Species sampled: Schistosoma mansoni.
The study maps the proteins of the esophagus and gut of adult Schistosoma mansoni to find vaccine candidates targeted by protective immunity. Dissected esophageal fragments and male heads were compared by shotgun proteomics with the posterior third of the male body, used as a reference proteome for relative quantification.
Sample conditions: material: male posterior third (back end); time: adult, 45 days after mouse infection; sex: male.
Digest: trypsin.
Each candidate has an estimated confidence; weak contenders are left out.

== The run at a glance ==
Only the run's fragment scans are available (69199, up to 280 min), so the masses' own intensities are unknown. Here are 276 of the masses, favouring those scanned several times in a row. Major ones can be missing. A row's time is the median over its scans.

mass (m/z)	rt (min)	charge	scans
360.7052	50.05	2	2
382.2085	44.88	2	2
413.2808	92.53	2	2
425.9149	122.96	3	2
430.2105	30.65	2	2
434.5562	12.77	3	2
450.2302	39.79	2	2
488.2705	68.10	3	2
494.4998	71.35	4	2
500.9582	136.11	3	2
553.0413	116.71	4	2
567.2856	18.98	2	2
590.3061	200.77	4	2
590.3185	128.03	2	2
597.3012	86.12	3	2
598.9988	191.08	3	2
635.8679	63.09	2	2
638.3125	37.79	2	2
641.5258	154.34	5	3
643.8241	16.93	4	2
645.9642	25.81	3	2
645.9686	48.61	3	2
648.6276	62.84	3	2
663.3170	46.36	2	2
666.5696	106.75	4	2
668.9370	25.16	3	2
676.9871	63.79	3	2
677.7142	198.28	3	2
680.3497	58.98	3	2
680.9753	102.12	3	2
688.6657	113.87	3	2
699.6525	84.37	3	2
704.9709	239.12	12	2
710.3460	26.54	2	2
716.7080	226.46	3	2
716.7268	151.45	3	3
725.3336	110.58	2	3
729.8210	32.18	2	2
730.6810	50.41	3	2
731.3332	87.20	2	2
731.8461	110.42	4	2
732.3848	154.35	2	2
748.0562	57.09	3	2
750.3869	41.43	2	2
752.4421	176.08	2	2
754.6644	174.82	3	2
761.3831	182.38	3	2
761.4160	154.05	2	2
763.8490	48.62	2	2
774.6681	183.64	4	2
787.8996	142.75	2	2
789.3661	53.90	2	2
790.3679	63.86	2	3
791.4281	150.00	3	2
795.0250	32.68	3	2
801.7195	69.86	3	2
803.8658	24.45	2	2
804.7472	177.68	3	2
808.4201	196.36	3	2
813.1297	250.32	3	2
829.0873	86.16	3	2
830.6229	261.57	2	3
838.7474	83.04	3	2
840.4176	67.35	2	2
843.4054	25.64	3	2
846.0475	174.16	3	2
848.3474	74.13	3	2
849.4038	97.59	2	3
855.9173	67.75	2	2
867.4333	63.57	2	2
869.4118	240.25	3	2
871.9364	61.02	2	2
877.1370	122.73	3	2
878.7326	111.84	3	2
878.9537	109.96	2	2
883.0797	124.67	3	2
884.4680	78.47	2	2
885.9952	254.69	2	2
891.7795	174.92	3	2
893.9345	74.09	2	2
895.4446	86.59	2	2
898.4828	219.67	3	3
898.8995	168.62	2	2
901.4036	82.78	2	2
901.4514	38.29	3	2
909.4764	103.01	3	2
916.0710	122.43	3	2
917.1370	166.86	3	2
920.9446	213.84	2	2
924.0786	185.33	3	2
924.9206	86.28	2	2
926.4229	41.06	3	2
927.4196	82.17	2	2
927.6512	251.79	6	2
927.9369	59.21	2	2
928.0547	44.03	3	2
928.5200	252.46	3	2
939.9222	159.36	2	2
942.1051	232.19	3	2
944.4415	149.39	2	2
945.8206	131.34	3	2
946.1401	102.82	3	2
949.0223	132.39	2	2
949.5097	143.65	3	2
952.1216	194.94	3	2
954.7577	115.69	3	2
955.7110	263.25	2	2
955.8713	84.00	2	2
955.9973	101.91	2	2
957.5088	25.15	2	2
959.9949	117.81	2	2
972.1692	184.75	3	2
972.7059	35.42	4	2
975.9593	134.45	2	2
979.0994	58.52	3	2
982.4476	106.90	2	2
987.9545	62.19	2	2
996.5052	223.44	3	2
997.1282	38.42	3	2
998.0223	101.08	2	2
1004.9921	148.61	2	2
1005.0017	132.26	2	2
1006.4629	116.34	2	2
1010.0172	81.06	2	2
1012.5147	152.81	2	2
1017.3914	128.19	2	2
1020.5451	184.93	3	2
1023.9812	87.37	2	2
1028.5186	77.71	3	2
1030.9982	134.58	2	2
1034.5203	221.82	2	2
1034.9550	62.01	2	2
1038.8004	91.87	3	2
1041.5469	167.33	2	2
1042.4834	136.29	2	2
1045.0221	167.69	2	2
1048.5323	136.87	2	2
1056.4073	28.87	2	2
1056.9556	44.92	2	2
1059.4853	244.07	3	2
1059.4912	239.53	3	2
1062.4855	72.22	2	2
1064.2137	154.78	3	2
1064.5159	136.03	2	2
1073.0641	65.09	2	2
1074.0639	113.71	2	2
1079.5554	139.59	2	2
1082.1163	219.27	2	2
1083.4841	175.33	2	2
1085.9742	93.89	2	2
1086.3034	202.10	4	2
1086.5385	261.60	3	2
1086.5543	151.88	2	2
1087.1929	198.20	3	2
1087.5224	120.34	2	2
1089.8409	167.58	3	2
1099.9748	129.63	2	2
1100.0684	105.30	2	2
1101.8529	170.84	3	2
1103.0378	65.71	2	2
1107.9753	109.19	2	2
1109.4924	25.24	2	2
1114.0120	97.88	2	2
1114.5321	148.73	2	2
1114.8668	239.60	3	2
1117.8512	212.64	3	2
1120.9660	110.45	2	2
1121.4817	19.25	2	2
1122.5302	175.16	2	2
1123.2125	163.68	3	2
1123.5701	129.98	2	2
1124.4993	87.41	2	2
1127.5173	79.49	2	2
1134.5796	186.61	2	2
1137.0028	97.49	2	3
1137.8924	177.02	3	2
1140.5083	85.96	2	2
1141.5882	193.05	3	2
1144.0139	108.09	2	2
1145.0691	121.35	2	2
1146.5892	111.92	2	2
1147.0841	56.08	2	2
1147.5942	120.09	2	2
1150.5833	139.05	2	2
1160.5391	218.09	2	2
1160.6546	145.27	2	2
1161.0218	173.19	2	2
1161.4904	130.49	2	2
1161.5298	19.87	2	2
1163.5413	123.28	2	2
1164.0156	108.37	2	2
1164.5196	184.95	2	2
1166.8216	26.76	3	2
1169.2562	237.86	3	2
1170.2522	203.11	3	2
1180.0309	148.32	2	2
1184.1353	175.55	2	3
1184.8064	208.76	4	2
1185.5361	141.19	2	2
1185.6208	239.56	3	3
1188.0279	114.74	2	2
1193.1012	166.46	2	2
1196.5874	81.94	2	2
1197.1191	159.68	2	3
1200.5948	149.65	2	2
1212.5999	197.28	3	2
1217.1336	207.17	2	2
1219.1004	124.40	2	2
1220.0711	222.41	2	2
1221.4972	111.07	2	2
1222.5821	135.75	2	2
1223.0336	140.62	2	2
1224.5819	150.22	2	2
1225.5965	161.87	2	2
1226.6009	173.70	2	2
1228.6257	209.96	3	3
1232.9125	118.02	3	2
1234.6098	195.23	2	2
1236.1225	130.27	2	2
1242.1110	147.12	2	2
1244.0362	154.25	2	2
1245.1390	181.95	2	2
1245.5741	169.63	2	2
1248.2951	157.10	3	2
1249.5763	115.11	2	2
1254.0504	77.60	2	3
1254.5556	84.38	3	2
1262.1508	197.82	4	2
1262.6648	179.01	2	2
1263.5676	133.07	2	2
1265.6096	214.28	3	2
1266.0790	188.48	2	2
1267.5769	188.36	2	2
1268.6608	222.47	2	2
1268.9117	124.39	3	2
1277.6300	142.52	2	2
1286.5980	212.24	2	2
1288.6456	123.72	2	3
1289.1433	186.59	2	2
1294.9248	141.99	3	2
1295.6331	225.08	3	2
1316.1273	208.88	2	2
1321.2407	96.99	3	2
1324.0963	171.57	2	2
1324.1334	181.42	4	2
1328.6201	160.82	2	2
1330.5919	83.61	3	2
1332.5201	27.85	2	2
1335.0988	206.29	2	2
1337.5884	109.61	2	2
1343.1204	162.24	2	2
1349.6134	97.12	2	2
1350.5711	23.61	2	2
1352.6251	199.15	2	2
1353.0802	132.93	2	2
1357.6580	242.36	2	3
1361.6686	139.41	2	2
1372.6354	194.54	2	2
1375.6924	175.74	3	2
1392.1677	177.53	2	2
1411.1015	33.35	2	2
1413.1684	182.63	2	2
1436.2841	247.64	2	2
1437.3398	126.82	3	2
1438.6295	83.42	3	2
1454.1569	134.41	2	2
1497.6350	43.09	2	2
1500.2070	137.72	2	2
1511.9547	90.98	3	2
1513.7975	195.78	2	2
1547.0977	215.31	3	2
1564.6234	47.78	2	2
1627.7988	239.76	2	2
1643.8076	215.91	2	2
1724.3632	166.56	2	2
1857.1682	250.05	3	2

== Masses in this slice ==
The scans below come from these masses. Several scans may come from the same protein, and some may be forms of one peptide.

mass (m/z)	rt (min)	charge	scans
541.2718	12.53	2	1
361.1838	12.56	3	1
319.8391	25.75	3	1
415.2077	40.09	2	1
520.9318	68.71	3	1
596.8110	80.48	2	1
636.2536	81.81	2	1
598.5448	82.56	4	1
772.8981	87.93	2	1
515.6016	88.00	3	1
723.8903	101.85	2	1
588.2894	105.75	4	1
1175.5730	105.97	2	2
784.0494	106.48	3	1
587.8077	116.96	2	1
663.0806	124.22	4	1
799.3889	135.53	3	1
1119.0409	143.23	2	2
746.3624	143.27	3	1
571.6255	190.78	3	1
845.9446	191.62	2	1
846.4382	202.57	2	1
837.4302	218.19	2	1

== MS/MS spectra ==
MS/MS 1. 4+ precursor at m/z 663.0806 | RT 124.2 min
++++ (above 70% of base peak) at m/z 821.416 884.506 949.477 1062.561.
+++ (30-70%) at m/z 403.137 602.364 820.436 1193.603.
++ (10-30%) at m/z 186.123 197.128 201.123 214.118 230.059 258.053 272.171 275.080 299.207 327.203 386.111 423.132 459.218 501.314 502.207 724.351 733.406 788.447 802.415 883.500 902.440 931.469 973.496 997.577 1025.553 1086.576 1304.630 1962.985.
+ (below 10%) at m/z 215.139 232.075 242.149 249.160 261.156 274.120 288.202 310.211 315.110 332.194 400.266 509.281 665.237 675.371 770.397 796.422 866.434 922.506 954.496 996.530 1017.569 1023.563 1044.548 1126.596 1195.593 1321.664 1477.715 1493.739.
Peak identities: y2 272.171 | y3 400.266 | y4 501.314 | y5 602.364 | y6 733.406 | y7 820.436 | y8 949.477 | y9 1062.561 | y10 1193.603 | y11 1321.664 | y13 1493.739 | y17 1962.985 | b2 275.080 | b3 403.137 | b4 502.207 | b9 996.530 | y8-H2O 931.469 | y9-H2O 1044.548 | y11-NH3 1304.630 | b2-NH3 258.053 | b3-NH3 386.111 | int GK 186.123 | int PV 197.128 | int C[Carbamidomethyl]A 232.075 | int IC[Carbamidomethyl] 274.120 | int PVI 310.211 | int TKP 327.203
Peptide candidates:
#1 C[Carbamidomethyl]NQVGKPVIC[Carbamidomethyl]ATQMLESMTTKPR | 0.99
Source protein: Pyruvate kinase (A0A3Q0KH21)

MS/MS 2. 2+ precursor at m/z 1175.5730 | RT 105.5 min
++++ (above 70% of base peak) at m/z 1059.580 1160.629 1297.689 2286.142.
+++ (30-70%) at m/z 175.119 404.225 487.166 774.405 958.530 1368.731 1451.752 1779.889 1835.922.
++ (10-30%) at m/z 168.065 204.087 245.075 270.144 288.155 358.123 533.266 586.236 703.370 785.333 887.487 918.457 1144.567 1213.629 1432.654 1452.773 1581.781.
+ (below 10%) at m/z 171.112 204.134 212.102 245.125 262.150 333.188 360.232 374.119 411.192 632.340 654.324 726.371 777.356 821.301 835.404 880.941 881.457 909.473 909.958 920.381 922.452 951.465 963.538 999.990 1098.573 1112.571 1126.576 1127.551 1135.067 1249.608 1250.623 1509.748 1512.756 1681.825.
Peak identities: y1 175.119 | y2 262.150 | y3 333.188 | y4 404.225 | y5 533.266 | y6 632.340 | y7 703.370 | y8 774.405 | y9 887.487 | y10 958.530 | y11 1059.580 | y12 1160.629 | y13 1297.689 | y14 1368.731 | b3 288.155 | y2-NH3 245.125 | y15-CH4SO 1451.752 | y19-CH4SO 1835.922 | b3-H2O 270.144 | int AV 171.112
Peptide candidates:
#1 SSLYGPTEM[Oxidation]AHTTAIAAVEAASR | 0.99
Source protein: Pyruvate kinase (A0A3Q0KH21)

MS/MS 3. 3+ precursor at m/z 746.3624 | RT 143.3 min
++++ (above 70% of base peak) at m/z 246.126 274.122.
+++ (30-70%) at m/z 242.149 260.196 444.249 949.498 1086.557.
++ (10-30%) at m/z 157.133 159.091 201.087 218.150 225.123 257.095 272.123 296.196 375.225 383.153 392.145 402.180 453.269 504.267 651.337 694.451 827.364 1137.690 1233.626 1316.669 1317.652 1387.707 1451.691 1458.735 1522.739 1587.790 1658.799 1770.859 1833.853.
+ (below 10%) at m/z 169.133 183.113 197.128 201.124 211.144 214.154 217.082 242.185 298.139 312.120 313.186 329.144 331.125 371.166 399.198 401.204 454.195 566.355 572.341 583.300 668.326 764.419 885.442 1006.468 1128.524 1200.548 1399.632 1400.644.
Peak identities: y2 260.196 | y3 375.225 | y4 504.267 | y5 651.337 | y6 764.419 | y8 949.498 | y9 1086.557 | y10 1233.626 | y12 1451.691 | y13 1522.739 | b2 274.122 | y2-H2O 242.185 | y11-CH4SO 1316.669 | y12-CH4SO 1387.707 | y13-CH4SO 1458.735 | y14-CH4SO 1587.790 | y16-NH3 1833.853 | a2 246.126 | int AE 201.087 | int IQ-CO 214.154 | int IQ 242.149 | int AEA 272.123 | int IQA 313.186 | int QAE 329.144 | int FED 392.145 | int C[Carbamidomethyl]IQ 402.180
Peptide candidates:
#1 IC[Carbamidomethyl]IQAEAAM[Oxidation]FHGQLFEDLK | 0.99
Source protein: Pyruvate kinase (A0A3Q0KH21)

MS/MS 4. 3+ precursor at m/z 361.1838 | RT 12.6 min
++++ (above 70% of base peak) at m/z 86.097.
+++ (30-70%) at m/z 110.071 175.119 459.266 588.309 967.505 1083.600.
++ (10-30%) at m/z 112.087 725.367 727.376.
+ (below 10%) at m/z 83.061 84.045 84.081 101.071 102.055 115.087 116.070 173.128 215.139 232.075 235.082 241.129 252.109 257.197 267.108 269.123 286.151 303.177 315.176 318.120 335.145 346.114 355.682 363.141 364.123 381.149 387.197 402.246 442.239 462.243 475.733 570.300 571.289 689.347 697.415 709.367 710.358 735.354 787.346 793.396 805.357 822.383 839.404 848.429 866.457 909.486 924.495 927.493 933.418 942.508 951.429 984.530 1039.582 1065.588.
Peak identities: y1 175.119 | y2 303.177 | y3 402.246 | y4 459.266 | y5 588.309 | y6 725.367 | y7 839.404 | y2-NH3 286.151 | y4-NH3 442.239 | y5-H2O 570.300 | y7-NH3 822.383 | y8-NH3 951.429 | a2 215.139 | int NH 252.109 | int HE 267.108 | int ENH-H2O 363.141 | int ENH 381.149 | imm. E-H2O 84.045 | imm. L/I 86.097 | imm. Q 101.071 | imm. E 102.055 | imm. H 110.071 | imm. R-NH3 112.087
Peptide candidates:
#1 IENHEGVQR | 0.99
Source protein: Pyruvate kinase (A0A3Q0KH21)

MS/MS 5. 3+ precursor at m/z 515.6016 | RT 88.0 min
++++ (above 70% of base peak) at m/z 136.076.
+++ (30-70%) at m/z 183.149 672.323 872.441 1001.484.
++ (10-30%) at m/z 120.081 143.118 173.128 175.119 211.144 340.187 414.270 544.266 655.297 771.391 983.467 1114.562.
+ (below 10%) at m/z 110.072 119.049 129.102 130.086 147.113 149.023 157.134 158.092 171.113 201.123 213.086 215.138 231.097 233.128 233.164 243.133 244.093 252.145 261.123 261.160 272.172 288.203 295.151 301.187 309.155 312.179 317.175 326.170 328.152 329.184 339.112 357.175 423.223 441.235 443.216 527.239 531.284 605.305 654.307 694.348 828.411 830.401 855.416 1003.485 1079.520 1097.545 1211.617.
Peak identities: y1 175.119 | y2 312.179 | y3 443.216 | y4 544.266 | y5 672.323 | y6 771.391 | y7 872.441 | y8 1001.484 | y9 1114.562 | y10 1211.617 | b2 171.113 | y1-NH3 158.092 | y2-NH3 295.151 | y4-NH3 527.239 | y5-H2O 654.307 | y5-NH3 655.297 | y5-NH3^2+ 328.152 | y7-NH3 855.416 | y8-H2O 983.467 | y9-NH3 1097.545 | a2 143.118 | int TV-CO 173.128 | int PL-CO 183.149 | int TV 201.123 | int PL 211.144 | int ET-H2O 213.086 | int LE-CO 215.138 | int ET 231.097 | int YP-CO 233.128 | int LE 243.133 | int YP 261.123 | int TVQ 329.184 | int PLE 340.187 | int PLET 441.235 | imm. H 110.072 | imm. Y 136.076
Peptide candidates:
#1 GLYPLETVQTMHR | 0.99
Source protein: Pyruvate kinase (A0A3Q0KH21)

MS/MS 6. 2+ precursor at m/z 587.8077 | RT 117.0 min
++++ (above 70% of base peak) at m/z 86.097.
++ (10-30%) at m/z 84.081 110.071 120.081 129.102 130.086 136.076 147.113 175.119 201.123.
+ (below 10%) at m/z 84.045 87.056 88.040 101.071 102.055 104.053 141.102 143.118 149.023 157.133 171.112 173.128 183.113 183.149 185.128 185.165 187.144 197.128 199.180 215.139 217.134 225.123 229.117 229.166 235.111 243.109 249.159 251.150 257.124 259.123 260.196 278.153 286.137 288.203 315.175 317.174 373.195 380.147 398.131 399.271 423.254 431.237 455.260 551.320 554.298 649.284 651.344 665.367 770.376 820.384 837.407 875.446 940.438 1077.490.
Peak identities: y1 147.113 | y2 260.196 | y3 423.254 | y5 551.320 | y6 665.367 | y8 837.407 | b2 225.123 | y1-H2O 129.102 | y1-NH3 130.086 | y8-NH3 820.384 | a1 84.045 | a2 197.128 | int LG-CO 143.118 | int LG 171.112 | int NGA 243.109 | int LGD 286.137 | imm. K-NH3 84.081 | imm. L/I 86.097 | imm. N 87.056 | imm. D 88.040 | imm. Q 101.071 | imm. Y 136.076
Peptide candidates:
#1 [Gln->pyro-Glu]-QLLGDNGAYIK | 0.99
Source protein: Pyruvate kinase (A0A3Q0KH21)

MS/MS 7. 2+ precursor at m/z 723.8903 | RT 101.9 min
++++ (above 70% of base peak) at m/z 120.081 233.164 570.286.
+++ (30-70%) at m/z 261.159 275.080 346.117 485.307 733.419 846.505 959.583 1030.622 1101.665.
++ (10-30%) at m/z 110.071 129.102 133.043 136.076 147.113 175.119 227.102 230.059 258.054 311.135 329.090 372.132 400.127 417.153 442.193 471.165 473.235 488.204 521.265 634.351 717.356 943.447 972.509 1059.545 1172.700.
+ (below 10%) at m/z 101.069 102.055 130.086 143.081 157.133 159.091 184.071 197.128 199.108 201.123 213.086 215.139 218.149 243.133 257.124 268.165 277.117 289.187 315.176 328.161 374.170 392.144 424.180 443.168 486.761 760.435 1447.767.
Peak identities: y1 175.119 | y5 521.265 | y6 634.351 | y7 733.419 | y8 846.505 | y9 959.583 | y10 1030.622 | y11 1101.665 | y12 1172.700 | b2 275.080 | b3 346.117 | b4 417.153 | b2-NH3 258.054 | b3-NH3 329.090 | b4-NH3 400.127 | b5-NH3 471.165 | a1 133.043 | int AA 143.081 | int IT-H2O 197.128 | int IT 215.139 | int NAA 257.124 | int NAAA 328.161
Peptide candidates:
#1 C[Carbamidomethyl]NAAAIIVITTSGR | 0.99
Source protein: Pyruvate kinase (A0A3Q0KH21)
Probably co-isolated: FLESPDFQPVAAK (2+, m/z 724.88): y1 147.113 | y2 218.149 | b2 261.159 | y3 289.187 | y5 485.307 | y7 760.435 | y9 972.509 | y10 1059.545

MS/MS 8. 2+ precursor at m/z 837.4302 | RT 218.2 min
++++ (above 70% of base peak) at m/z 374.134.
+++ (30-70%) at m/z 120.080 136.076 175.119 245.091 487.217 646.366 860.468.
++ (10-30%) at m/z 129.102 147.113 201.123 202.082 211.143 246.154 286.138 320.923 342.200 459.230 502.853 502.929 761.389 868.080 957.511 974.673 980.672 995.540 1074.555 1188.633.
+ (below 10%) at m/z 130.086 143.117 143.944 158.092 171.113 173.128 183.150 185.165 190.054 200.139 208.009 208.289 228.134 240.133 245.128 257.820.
Peak identities: y1 175.119 | y2 246.154 | y6 646.366 | y7 761.389 | y8 860.468 | y10 1074.555 | b2 245.091 | b3 374.134 | b4 487.217 | y1-NH3 158.092 | y4-NH3 459.230 | int GI-CO 143.117 | int GI 171.113 | int IM 245.128 | int DGI 286.138 | int ILD 342.200 | imm. F 120.080
Peptide candidates:
#1 FN[Ammonia-loss]EILDVVDGIMVAR | 0.75
Source protein: Pyruvate kinase (A0A3Q0KH21), if the peptide is right

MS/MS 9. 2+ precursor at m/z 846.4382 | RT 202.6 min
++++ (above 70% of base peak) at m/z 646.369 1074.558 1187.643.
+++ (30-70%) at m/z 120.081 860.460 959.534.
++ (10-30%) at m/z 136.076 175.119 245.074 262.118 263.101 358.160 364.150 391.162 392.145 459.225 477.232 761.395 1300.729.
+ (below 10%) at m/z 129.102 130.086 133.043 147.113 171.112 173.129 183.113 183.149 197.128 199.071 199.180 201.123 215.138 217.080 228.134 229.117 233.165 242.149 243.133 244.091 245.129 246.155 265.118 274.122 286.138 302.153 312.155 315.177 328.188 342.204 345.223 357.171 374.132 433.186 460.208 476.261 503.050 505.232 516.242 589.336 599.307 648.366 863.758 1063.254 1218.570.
Peak identities: y1 175.119 | y2 246.155 | y3 345.223 | y4 476.261 | y6 646.369 | y7 761.395 | y8 860.460 | y9 959.534 | y10 1074.558 | y11 1187.643 | y12 1300.729 | b2 263.101 | b3 392.145 | b4 505.232 | b3-H2O 374.132 | a3 364.150 | a4 477.232 | int GI 171.112 | int LD-CO 201.123 | int EI-CO 215.138 | int LD 229.117 | int EI 243.133 | int DGI 286.138 | int GIM 302.153 | int LDV 328.188 | int ILD 342.204 | int N[Deamidated]EI 358.160 | imm. F 120.081
Peptide candidates:
#1 FN[Deamidated]EILDVVDGIMVAR | 0.98
Source protein: Pyruvate kinase (A0A3Q0KH21)

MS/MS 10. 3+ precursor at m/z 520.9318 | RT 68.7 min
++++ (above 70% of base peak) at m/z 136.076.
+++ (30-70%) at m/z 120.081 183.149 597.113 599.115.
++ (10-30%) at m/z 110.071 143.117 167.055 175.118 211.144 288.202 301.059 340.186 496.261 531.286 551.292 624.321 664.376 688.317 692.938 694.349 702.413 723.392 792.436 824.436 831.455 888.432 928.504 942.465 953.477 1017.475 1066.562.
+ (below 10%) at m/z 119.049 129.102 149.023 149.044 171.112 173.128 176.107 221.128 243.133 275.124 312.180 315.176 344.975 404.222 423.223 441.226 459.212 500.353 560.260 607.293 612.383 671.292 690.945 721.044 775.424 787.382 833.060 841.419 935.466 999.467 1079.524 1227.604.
Compared with scan 5, this peptide measures about 15.99 Da heavier. Recurring here: that scan's b2, y1 and y2. Moved by the same mass: scan 5's y3 to 459.212, y4 to 560.260, y5 to 688.317, y6 to 787.382, y7 to 888.432.
Peak identities: y1 175.118 | y2 312.180 | y3 459.212 | y4 560.260 | y5 688.317 | y6 787.382 | y7 888.432 | y8 1017.475 | y10 1227.604 | b2 171.112 | y4-CH4SO 496.261 | y5-CH4SO 624.321 | y5-NH3 671.292 | y6-CH4SO 723.392 | y7-CH4SO 824.436 | y8-CH4SO 953.477 | y8-H2O 999.467 | y9-CH4SO 1066.562 | a2 143.117 | int PLE 340.186 | imm. H 110.071 | imm. Y 136.076
Peptide candidates:
#1 GLYPLETVQTM[Oxidation]HR | 0.99
Source protein: Pyruvate kinase (A0A3Q0KH21)

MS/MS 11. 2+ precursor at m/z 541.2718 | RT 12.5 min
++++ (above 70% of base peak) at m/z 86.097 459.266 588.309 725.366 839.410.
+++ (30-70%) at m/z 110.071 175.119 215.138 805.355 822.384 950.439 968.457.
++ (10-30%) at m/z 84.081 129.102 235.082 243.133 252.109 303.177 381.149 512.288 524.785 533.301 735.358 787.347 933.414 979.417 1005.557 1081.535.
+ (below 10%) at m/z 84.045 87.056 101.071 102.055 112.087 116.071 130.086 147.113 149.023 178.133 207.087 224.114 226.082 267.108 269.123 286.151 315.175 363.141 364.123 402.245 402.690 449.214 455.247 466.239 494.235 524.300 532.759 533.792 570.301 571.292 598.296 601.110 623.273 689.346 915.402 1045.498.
The same neutral mass as scan 4, in a different charge state and at about the same time. Recurring here: that scan's y1, y2, y3, y4, y5, y6 and y7.
Peak identities: y1 175.119 | y2 303.177 | y3 402.245 | y4 459.266 | y5 588.309 | y6 725.366 | y7 839.410 | y8 968.457 | b2 243.133 | b4 494.235 | b5 623.273 | y2-NH3 286.151 | y5-H2O 570.301 | y7-NH3 822.384 | y8-H2O 950.439 | a2 215.138 | a4 466.239 | precursor-NH3^2+ 532.759 | precursor 1081.535 | int NH-CO 224.114 | int NH 252.109 | int HE 267.108 | int ENH-H2O 363.141 | int ENH 381.149 | imm. E-H2O 84.045 | imm. L/I 86.097 | imm. N 87.056 | imm. Q 101.071 | imm. E 102.055 | imm. H 110.071 | imm. R-NH3 112.087
Peptide candidates:
#1 IENHEGVQR | 0.99
Source protein: Pyruvate kinase (A0A3Q0KH21)

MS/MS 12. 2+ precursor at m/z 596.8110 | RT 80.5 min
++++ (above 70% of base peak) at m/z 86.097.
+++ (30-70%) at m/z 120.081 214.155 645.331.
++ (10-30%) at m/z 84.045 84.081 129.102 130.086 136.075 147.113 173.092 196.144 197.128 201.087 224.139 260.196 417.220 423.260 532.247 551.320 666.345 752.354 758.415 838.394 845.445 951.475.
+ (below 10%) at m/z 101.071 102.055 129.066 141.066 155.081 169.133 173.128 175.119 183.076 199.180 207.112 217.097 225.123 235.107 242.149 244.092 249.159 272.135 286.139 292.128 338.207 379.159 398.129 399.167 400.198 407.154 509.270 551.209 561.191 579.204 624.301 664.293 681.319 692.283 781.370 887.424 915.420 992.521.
Relative to scan 6, the neutral mass is about 18.01 Da heavier. The peaks in common include that scan's y1, y2, y3 and y5.
Peak identities: y1 147.113 | y2 260.196 | y3 423.260 | y5 551.320 | y6 666.345 | y7 781.370 | y8 838.394 | y9 951.475 | b2 242.149 | y1-H2O 129.102 | y1-NH3 130.086 | b2-H2O 224.139 | b2-NH3 225.123 | b3-NH3 338.207 | b5-H2O 509.270 | b6-H2O 624.301 | b7-H2O 681.319 | b8-H2O 752.354 | b9-H2O 915.420 | a1 101.071 | a2 214.155 | int GA 129.066 | int AY-CO 207.112 | int AY 235.107 | int N[Deamidated]GA 244.092 | int LGD 286.139 | int GAY 292.128 | int N[Deamidated]GAY 407.154 | imm. Q-NH3 84.045 | imm. K-NH3 84.081 | imm. L/I 86.097 | imm. Y 136.075
Peptide candidates:
#1 QLLGDN[Deamidated]GAYIK | 0.99
Source protein: Pyruvate kinase (A0A3Q0KH21)

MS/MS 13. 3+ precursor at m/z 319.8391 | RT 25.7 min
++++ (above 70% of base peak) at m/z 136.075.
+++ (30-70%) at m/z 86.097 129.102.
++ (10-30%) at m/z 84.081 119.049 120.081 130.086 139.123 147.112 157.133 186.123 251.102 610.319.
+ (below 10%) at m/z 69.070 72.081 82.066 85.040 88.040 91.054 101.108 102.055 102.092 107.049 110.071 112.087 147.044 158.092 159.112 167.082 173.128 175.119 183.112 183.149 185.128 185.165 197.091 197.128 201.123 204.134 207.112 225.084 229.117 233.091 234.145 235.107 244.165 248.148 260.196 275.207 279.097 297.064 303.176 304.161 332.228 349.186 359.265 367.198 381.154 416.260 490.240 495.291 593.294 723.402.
Peak identities: y1 147.112 | y2 275.207 | y3 332.228 | y4 495.291 | y4^2+ 248.148 | y5 610.319 | y6 723.402 | b2 235.107 | y1-H2O 129.102 | y1-NH3 130.086 | y5-NH3 593.294 | a2 207.112 | int AL-CO 157.133 | int AL 185.128 | int GK 186.123 | int LD-CO 201.123 | int LD 229.117 | int DY-CO 251.102 | int DY 279.097 | int YGK 349.186 | imm. K-NH3 84.081 | imm. L/I 86.097 | imm. D 88.040 | imm. K 101.108 | imm. Y 136.075
Peptide candidates:
#1 YALDYGKK | 0.99
Source protein: Pyruvate kinase (A0A3Q0KH21)

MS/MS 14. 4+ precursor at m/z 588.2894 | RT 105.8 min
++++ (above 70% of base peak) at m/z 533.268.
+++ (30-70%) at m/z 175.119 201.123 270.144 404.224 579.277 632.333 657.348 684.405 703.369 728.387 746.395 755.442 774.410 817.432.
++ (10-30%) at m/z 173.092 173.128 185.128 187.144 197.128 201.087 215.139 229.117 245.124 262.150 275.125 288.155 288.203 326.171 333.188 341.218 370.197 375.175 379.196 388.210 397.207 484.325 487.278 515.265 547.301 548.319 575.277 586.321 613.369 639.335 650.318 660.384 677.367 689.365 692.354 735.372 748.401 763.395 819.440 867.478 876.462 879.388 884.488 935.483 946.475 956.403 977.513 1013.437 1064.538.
The same neutral mass as scan 2, at another charge and at about the same time. Recurring here: that scan's y1, y2, y3, y4, y5, y6, y7 and y8.
Peak identities: y1 175.119 | y2 262.150 | y3 333.188 | y4 404.224 | y5 533.268 | y6 632.333 | y7 703.369 | y8 774.410 | b3 288.155 | y2-NH3 245.124 | y8-NH3^2+ 379.196 | b3-H2O 270.144
Peptide candidates:
#1 SSLYGPTEM[Oxidation]AHTTAIAAVEAASR | 0.90
Source protein: Pyruvate kinase (A0A3Q0KH21)

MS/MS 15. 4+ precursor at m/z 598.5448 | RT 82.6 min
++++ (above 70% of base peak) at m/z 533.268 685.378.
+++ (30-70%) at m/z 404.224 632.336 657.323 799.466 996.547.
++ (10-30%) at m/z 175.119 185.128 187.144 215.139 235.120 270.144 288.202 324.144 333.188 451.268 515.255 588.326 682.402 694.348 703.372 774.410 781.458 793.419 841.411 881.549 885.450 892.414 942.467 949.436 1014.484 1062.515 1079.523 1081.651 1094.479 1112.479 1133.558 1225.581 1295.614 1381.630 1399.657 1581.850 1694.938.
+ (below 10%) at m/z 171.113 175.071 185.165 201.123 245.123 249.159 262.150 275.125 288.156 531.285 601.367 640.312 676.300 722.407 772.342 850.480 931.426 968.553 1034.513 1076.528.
Peak identities: y1 175.119 | y2 262.150 | y3 333.188 | y4 404.224 | y5 533.268 | y6 632.336 | y7 703.372 | y8 774.410 | y18^2+ 942.467 | b2 175.071 | b3 288.156 | y2-NH3 245.123 | y5-H2O 515.255 | b3-H2O 270.144
Peptide candidates:
#1 SSLYGPTEMAH[Carbamidomethyl]TTAIAAVEAASR | 0.45
#2 SSLYGPTE[Carbamidomethyl]MAHTTAIAAVEAASR | 0.15
#3 SSLYGPTEM[Carbamidomethyl]AHTTAIAAVEAASR | 0.10
Source protein: Pyruvate kinase (A0A3Q0KH21), if the peptide is right

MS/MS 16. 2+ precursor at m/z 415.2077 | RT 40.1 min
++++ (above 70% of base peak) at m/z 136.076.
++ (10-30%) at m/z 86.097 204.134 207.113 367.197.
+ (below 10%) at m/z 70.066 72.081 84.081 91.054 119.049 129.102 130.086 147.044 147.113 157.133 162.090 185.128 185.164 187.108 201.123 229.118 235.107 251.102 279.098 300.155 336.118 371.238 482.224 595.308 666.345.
Against scan 13, this peptide measures about 128.09 Da lighter. Shared peaks include that scan's b2 and y1. Shifted by that mass: scan 13's y3 to 204.134 (y2 here), y4 to 367.197 (y3 here), y5 to 482.224 (y4 here), y6 to 595.308 (y5 here).
Peak identities: y1 147.113 | y2 204.134 | y3 367.197 | y4 482.224 | y5 595.308 | y6 666.345 | b2 235.107 | y1-H2O 129.102 | y1-NH3 130.086 | y2-NH3 187.108 | a2 207.113 | int AL-CO 157.133 | int AL 185.128 | int LD-CO 201.123 | int LD 229.118 | int DY-CO 251.102 | int DY 279.098 | int ALD 300.155 | int DYG 336.118 | imm. K-NH3 84.081 | imm. L/I 86.097 | imm. Y 136.076
Peptide candidates:
#1 YALDYGK | 0.99
Source protein: Pyruvate kinase (A0A3Q0KH21)

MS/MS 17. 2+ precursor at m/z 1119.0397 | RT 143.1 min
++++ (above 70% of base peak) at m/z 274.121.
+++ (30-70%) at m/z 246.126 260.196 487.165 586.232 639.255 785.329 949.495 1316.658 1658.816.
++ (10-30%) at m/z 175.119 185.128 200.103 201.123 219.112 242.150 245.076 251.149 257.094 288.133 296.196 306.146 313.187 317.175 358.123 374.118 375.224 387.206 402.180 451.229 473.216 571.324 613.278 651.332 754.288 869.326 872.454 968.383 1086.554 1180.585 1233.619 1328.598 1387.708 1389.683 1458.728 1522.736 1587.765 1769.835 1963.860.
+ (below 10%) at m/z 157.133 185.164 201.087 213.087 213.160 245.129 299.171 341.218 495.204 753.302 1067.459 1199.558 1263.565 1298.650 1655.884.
Same neutral mass as scan 3, in a different charge state and at about the same time. Shared peaks include scan 3's b2, y2, y3, y5, y8, y9, y10 and y13.
Peak identities: y2 260.196 | y3 375.224 | y5 651.332 | y8 949.495 | y9 1086.554 | y10 1233.619 | y13 1522.736 | b2 274.121 | b3 387.206 | y11-CH4SO 1316.658 | y13-CH4SO 1458.728 | y15-CH4SO 1658.816 | a2 246.126 | int GQL 299.171 | int IQA 313.187 | int C[Carbamidomethyl]IQ 402.180 | int C[Carbamidomethyl]IQA 473.216
Peptide candidates:
#1 IC[Carbamidomethyl]IQAEAAM[Oxidation]FHGQLFEDLK | 0.99
Source protein: Pyruvate kinase (A0A3Q0KH21)

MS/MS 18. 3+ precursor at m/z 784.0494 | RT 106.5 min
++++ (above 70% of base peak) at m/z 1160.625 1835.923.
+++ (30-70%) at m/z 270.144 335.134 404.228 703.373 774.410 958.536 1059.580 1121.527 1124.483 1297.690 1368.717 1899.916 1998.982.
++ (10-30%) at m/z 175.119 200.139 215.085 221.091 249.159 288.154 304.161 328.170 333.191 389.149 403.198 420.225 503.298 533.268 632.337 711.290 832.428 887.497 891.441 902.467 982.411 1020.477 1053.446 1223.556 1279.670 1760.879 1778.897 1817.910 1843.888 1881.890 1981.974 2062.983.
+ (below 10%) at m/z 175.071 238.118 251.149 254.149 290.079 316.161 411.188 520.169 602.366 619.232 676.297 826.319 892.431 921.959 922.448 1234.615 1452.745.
Same neutral mass as scan 14, at another charge. The peaks in common include scan 14's b3, y1, y3, y4, y5, y6, y7 and y8.
Peak identities: y1 175.119 | y3 333.191 | y4 404.228 | y5 533.268 | y6 632.337 | y7 703.373 | y8 774.410 | y9 887.497 | y10 958.536 | y11 1059.580 | y12 1160.625 | y13 1297.690 | y14 1368.717 | y18^2+ 921.959 | y19 1899.916 | y20 2062.983 | b2 175.071 | b3 288.154 | b9 982.411 | b10 1053.446 | b18 1817.910 | y3-NH3 316.161 | y13-H2O 1279.670 | y18-CH4SO 1778.897 | y19-CH4SO 1835.923 | y19-H2O 1881.890 | y20-CH4SO 1998.982 | b3-H2O 270.144
Peptide candidates:
#1 SSLYGPTEM[Oxidation]AHTTAIAAVEAASR | 0.99
Source protein: Pyruvate kinase (A0A3Q0KH21)
Probably co-isolated: YGNITEC[Carbamidomethyl]EVVAWK (2+, m/z 784.87): b2 221.091 | b3 335.134 | y4 503.298 | y5 602.366 | y7 891.441 | y8 1020.477 | y9 1121.527 | y10 1234.615

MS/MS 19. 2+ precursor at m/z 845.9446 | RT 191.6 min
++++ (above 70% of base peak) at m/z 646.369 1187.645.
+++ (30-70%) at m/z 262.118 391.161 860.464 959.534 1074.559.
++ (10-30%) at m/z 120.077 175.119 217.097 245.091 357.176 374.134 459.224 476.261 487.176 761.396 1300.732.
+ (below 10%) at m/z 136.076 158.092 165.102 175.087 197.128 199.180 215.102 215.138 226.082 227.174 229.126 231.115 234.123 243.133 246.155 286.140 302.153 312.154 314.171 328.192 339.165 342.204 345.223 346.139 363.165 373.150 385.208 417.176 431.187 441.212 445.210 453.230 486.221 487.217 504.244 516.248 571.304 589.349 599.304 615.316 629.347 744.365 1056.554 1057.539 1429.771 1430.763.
Compared with scan 9, the neutral mass is about 0.99 Da lighter. Shared peaks include scan 9's y4, y6, y7, y8, y9, y10, y11 and y12. Moved by the same mass: scan 9's b2 to 262.118, b3 to 391.161, b4 to 504.244.
Peak identities: y1 175.119 | y2 246.155 | y3 345.223 | y4 476.261 | y5 589.349 | y6 646.369 | y7 761.396 | y8 860.464 | y9 959.534 | y10 1074.559 | y11 1187.645 | y12 1300.732 | y13 1429.771 | b2 262.118 | b3 391.161 | b4 504.244 | y1-NH3 158.092 | y2-NH3 229.126 | y6-NH3 629.347 | y7-NH3 744.365 | y10-H2O 1056.554 | y10-NH3 1057.539 | b2-NH3 245.091 | b3-H2O 373.150 | b3-NH3 374.134 | b4-NH3 487.217 | a2 234.123 | a3 363.165 | int IL-CO 199.180 | int DV 215.102 | int EI-CO 215.138 | int IL 227.174 | int MV 231.115 | int EI 243.133 | int DGI 286.140 | int GIM 302.153 | int DVV 314.171 | int NEI-H2O 339.165 | int ILD 342.204 | int NEI 357.176 | int VDGI 385.208 | int DGIM 417.176 | y13 M+1 1430.763
Peptide candidates:
#1 FNEILDVVDGIMVAR | 0.99
Source protein: Pyruvate kinase (A0A3Q0KH21)

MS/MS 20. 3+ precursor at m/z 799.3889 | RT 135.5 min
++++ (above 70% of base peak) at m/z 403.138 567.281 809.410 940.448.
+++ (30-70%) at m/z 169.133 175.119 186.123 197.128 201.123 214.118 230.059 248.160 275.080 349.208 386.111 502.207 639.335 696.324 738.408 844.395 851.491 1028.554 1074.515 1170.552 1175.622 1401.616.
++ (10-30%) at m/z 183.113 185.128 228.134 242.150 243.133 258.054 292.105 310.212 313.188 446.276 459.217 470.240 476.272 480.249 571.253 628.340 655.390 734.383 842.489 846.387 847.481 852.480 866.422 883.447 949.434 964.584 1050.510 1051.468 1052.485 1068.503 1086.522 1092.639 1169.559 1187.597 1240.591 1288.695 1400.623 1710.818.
Relative to scan 1, the neutral mass is about 253.15 Da lighter. Shared peaks include scan 1's b2, b3 and b4. Shifted by that mass: that scan's y4 to 248.160 (y2 here), y5 to 349.208 (y3 here), y6 to 480.249 (y4 here), y7 to 567.281 (y5 here), y8 to 696.324 (y6 here).
Peak identities: y2 248.160 | y3 349.208 | y4 480.249 | y5 567.281 | y6 696.324 | y7 809.410 | y8 940.448 | y9 1068.503 | y10 1169.559 | y11 1240.591 | y12 1400.623 | b2 275.080 | b3 403.138 | b4 502.207 | b8 883.447 | b2-NH3 258.054 | b3-NH3 386.111 | b8-NH3 866.422 | int PV-CO 169.133 | int GK 186.123 | int PV 197.128 | int QV 228.134 | int LE 243.133 | int PVI 310.212 | int PVIC[Carbamidomethyl] 470.240 | y10 M+1 1170.552
Peptide candidates:
#1 C[Carbamidomethyl]NQVGKPVIC[Carbamidomethyl]ATQMLESMTTK | 0.99
Source protein: Pyruvate kinase (A0A3Q0KH21)

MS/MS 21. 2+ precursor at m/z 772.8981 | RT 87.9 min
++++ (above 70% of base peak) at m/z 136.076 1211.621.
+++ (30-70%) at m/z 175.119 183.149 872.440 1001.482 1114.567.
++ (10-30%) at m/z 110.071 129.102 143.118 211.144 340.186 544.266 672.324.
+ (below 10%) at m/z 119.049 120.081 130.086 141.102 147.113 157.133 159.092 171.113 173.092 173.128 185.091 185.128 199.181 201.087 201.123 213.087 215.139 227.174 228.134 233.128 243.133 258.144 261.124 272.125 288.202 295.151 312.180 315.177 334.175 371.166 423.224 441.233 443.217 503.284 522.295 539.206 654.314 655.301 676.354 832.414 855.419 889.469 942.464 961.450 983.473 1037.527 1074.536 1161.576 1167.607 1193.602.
The same neutral mass as scan 5, in a different charge state and at about the same time. Recurring here: scan 5's y2, y3, y4, y5, y7, y8, y9 and y10.
Peak identities: y1 175.119 | y2 312.180 | y3 443.217 | y4 544.266 | y5 672.324 | y7 872.440 | y8 1001.482 | y9 1114.567 | y10 1211.621 | b2 171.113 | b3 334.175 | y2-NH3 295.151 | y5-H2O 654.314 | y5-NH3 655.301 | y7-NH3 855.419 | y8-H2O 983.473 | y10-H2O 1193.602 | a2 143.118 | int TV-CO 173.128 | int PL-CO 183.149 | int TV 201.123 | int PL 211.144 | int LE-CO 215.139 | int VQ 228.134 | int YP-CO 233.128 | int LE 243.133 | int YP 261.124 | int PLE 340.186 | int PLET 441.233 | imm. H 110.071 | imm. Y 136.076
Peptide candidates:
#1 GLYPLETVQTMHR | 0.99
Source protein: Pyruvate kinase (A0A3Q0KH21)

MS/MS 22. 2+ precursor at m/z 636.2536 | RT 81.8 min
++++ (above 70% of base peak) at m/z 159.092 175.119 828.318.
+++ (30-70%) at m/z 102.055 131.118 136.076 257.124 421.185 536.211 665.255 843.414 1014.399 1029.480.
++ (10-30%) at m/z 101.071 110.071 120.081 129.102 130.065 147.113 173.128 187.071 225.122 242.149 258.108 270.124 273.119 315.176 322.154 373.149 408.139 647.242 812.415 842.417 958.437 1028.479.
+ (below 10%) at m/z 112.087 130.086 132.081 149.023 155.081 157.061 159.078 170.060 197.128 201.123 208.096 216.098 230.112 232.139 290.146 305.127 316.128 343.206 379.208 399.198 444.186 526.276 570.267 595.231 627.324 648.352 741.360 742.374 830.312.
Peak identities: y1 175.119 | y2 290.146 | y3 421.185 | y4 536.211 | y5 665.255 | y6 828.318 | y7 1014.399 | b3 258.108 | b4 444.186 | y2-NH3 273.119 | y5-H2O 647.242 | a2 101.071 | a3 230.112 | int GE-CO 159.078 | int GE 187.071 | int EW 316.128 | int GEW 373.149 | int YED 408.139 | imm. E 102.055 | imm. R-NH3 112.087 | imm. Y 136.076 | imm. W 159.092
Peptide candidates:
#1 AGEWYEDMDR | 0.99
Source protein: Pyruvate kinase (A0A3Q0KH21)
Probably co-isolated: IQADTNTFFGR (2+, m/z 635.31): y2 232.139 | b2 242.149 | y3 379.208 | y4 526.276 | y5 627.324 | y7 842.417 | y9 1028.479

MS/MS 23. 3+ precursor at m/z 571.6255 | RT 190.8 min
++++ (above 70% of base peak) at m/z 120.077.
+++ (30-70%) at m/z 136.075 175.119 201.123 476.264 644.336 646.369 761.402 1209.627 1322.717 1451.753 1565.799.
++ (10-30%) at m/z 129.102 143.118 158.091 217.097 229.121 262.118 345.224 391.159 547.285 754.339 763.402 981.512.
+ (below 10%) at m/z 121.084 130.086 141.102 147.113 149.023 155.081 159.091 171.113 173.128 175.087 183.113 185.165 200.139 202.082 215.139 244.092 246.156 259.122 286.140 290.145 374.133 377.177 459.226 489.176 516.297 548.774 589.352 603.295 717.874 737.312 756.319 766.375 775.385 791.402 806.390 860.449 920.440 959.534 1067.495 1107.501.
Compared with scan 19, the neutral mass is about 21.98 Da heavier. The peaks in common include scan 19's y1, y2, y3, y4, y5, y6, y7 and y9. Shifted by that mass: that scan's y11 to 1209.627, y12 to 1322.717, y13 to 1451.753.
Peak identities: y1 175.119 | y2 246.156 | y3 345.224 | y4 476.264 | y5 589.352 | y6 646.369 | y7 761.402 | y9 959.534 | y10^2+ 548.774 | y11 1209.627 | y12 1322.717 | y13 1451.753 | y14 1565.799 | b2 262.118 | b3 391.159 | b6 754.339 | b9 1067.495 | y1-NH3 158.091 | b3-NH3 374.133 | b6-NH3 737.312 | b10-NH3 1107.501 | int GI-CO 143.118 | int GI 171.113 | int NE 244.092 | int DGI 286.140
Peptide candidates:
#1 FNEILDVVDGIMVAR with a sodium ion in place of a proton (+21.982 Da) (unlocalised) | 0.90
Source protein: Pyruvate kinase (A0A3Q0KH21)

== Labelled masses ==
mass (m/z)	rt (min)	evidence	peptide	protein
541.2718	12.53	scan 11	IENHEGVQR	Pyruvate kinase (A0A3Q0KH21)
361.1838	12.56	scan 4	IENHEGVQR	Pyruvate kinase (A0A3Q0KH21)
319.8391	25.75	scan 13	YALDYGKK	Pyruvate kinase (A0A3Q0KH21)
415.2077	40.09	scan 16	YALDYGK	Pyruvate kinase (A0A3Q0KH21)
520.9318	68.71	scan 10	GLYPLETVQTM[Oxidation]HR	Pyruvate kinase (A0A3Q0KH21)
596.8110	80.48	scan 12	QLLGDN[Deamidated]GAYIK	Pyruvate kinase (A0A3Q0KH21)
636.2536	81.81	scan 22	AGEWYEDMDR	Pyruvate kinase (A0A3Q0KH21)
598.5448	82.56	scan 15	SSLYGPTEMAH[Carbamidomethyl]TTAIAAVEAASR (only a guess)	Pyruvate kinase (A0A3Q0KH21), if the peptide is right
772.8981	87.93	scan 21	GLYPLETVQTMHR	Pyruvate kinase (A0A3Q0KH21)
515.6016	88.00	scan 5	GLYPLETVQTMHR	Pyruvate kinase (A0A3Q0KH21)
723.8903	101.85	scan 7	C[Carbamidomethyl]NAAAIIVITTSGR	Pyruvate kinase (A0A3Q0KH21)
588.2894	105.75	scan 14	SSLYGPTEM[Oxidation]AHTTAIAAVEAASR	Pyruvate kinase (A0A3Q0KH21)
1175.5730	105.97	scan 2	SSLYGPTEM[Oxidation]AHTTAIAAVEAASR	Pyruvate kinase (A0A3Q0KH21)
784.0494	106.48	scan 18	SSLYGPTEM[Oxidation]AHTTAIAAVEAASR	Pyruvate kinase (A0A3Q0KH21)
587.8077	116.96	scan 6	[Gln->pyro-Glu]-QLLGDNGAYIK	Pyruvate kinase (A0A3Q0KH21)
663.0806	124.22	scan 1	C[Carbamidomethyl]NQVGKPVIC[Carbamidomethyl]ATQMLESMTTKPR	Pyruvate kinase (A0A3Q0KH21)
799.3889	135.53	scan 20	C[Carbamidomethyl]NQVGKPVIC[Carbamidomethyl]ATQMLESMTTK	Pyruvate kinase (A0A3Q0KH21)
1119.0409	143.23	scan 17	IC[Carbamidomethyl]IQAEAAM[Oxidation]FHGQLFEDLK	Pyruvate kinase (A0A3Q0KH21)
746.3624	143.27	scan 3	IC[Carbamidomethyl]IQAEAAM[Oxidation]FHGQLFEDLK	Pyruvate kinase (A0A3Q0KH21)
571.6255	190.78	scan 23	FNEILDVVDGIMVAR, carrying a sodium ion in place of a proton (+21.982 Da) at an undetermined site	Pyruvate kinase (A0A3Q0KH21)
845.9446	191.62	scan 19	FNEILDVVDGIMVAR	Pyruvate kinase (A0A3Q0KH21)
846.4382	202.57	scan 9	FN[Deamidated]EILDVVDGIMVAR	Pyruvate kinase (A0A3Q0KH21)
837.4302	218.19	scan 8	FN[Ammonia-loss]EILDVVDGIMVAR (uncertain)	Pyruvate kinase (A0A3Q0KH21), if the peptide is right

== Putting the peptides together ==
- Scans 1, 2, 3, 4, 5, 6, 7, 9, 10, 11, 12, 13, 14, 16, 17, 18, 19, 20, 21, 22 and 23: 12 peptides of Pyruvate kinase (A0A3Q0KH21). These scans cover residues 268-278, 283-306, 329-351, 380-448, 491-500 and 504-511 of its 561 residues. Scans 8 and 15 may belong here too.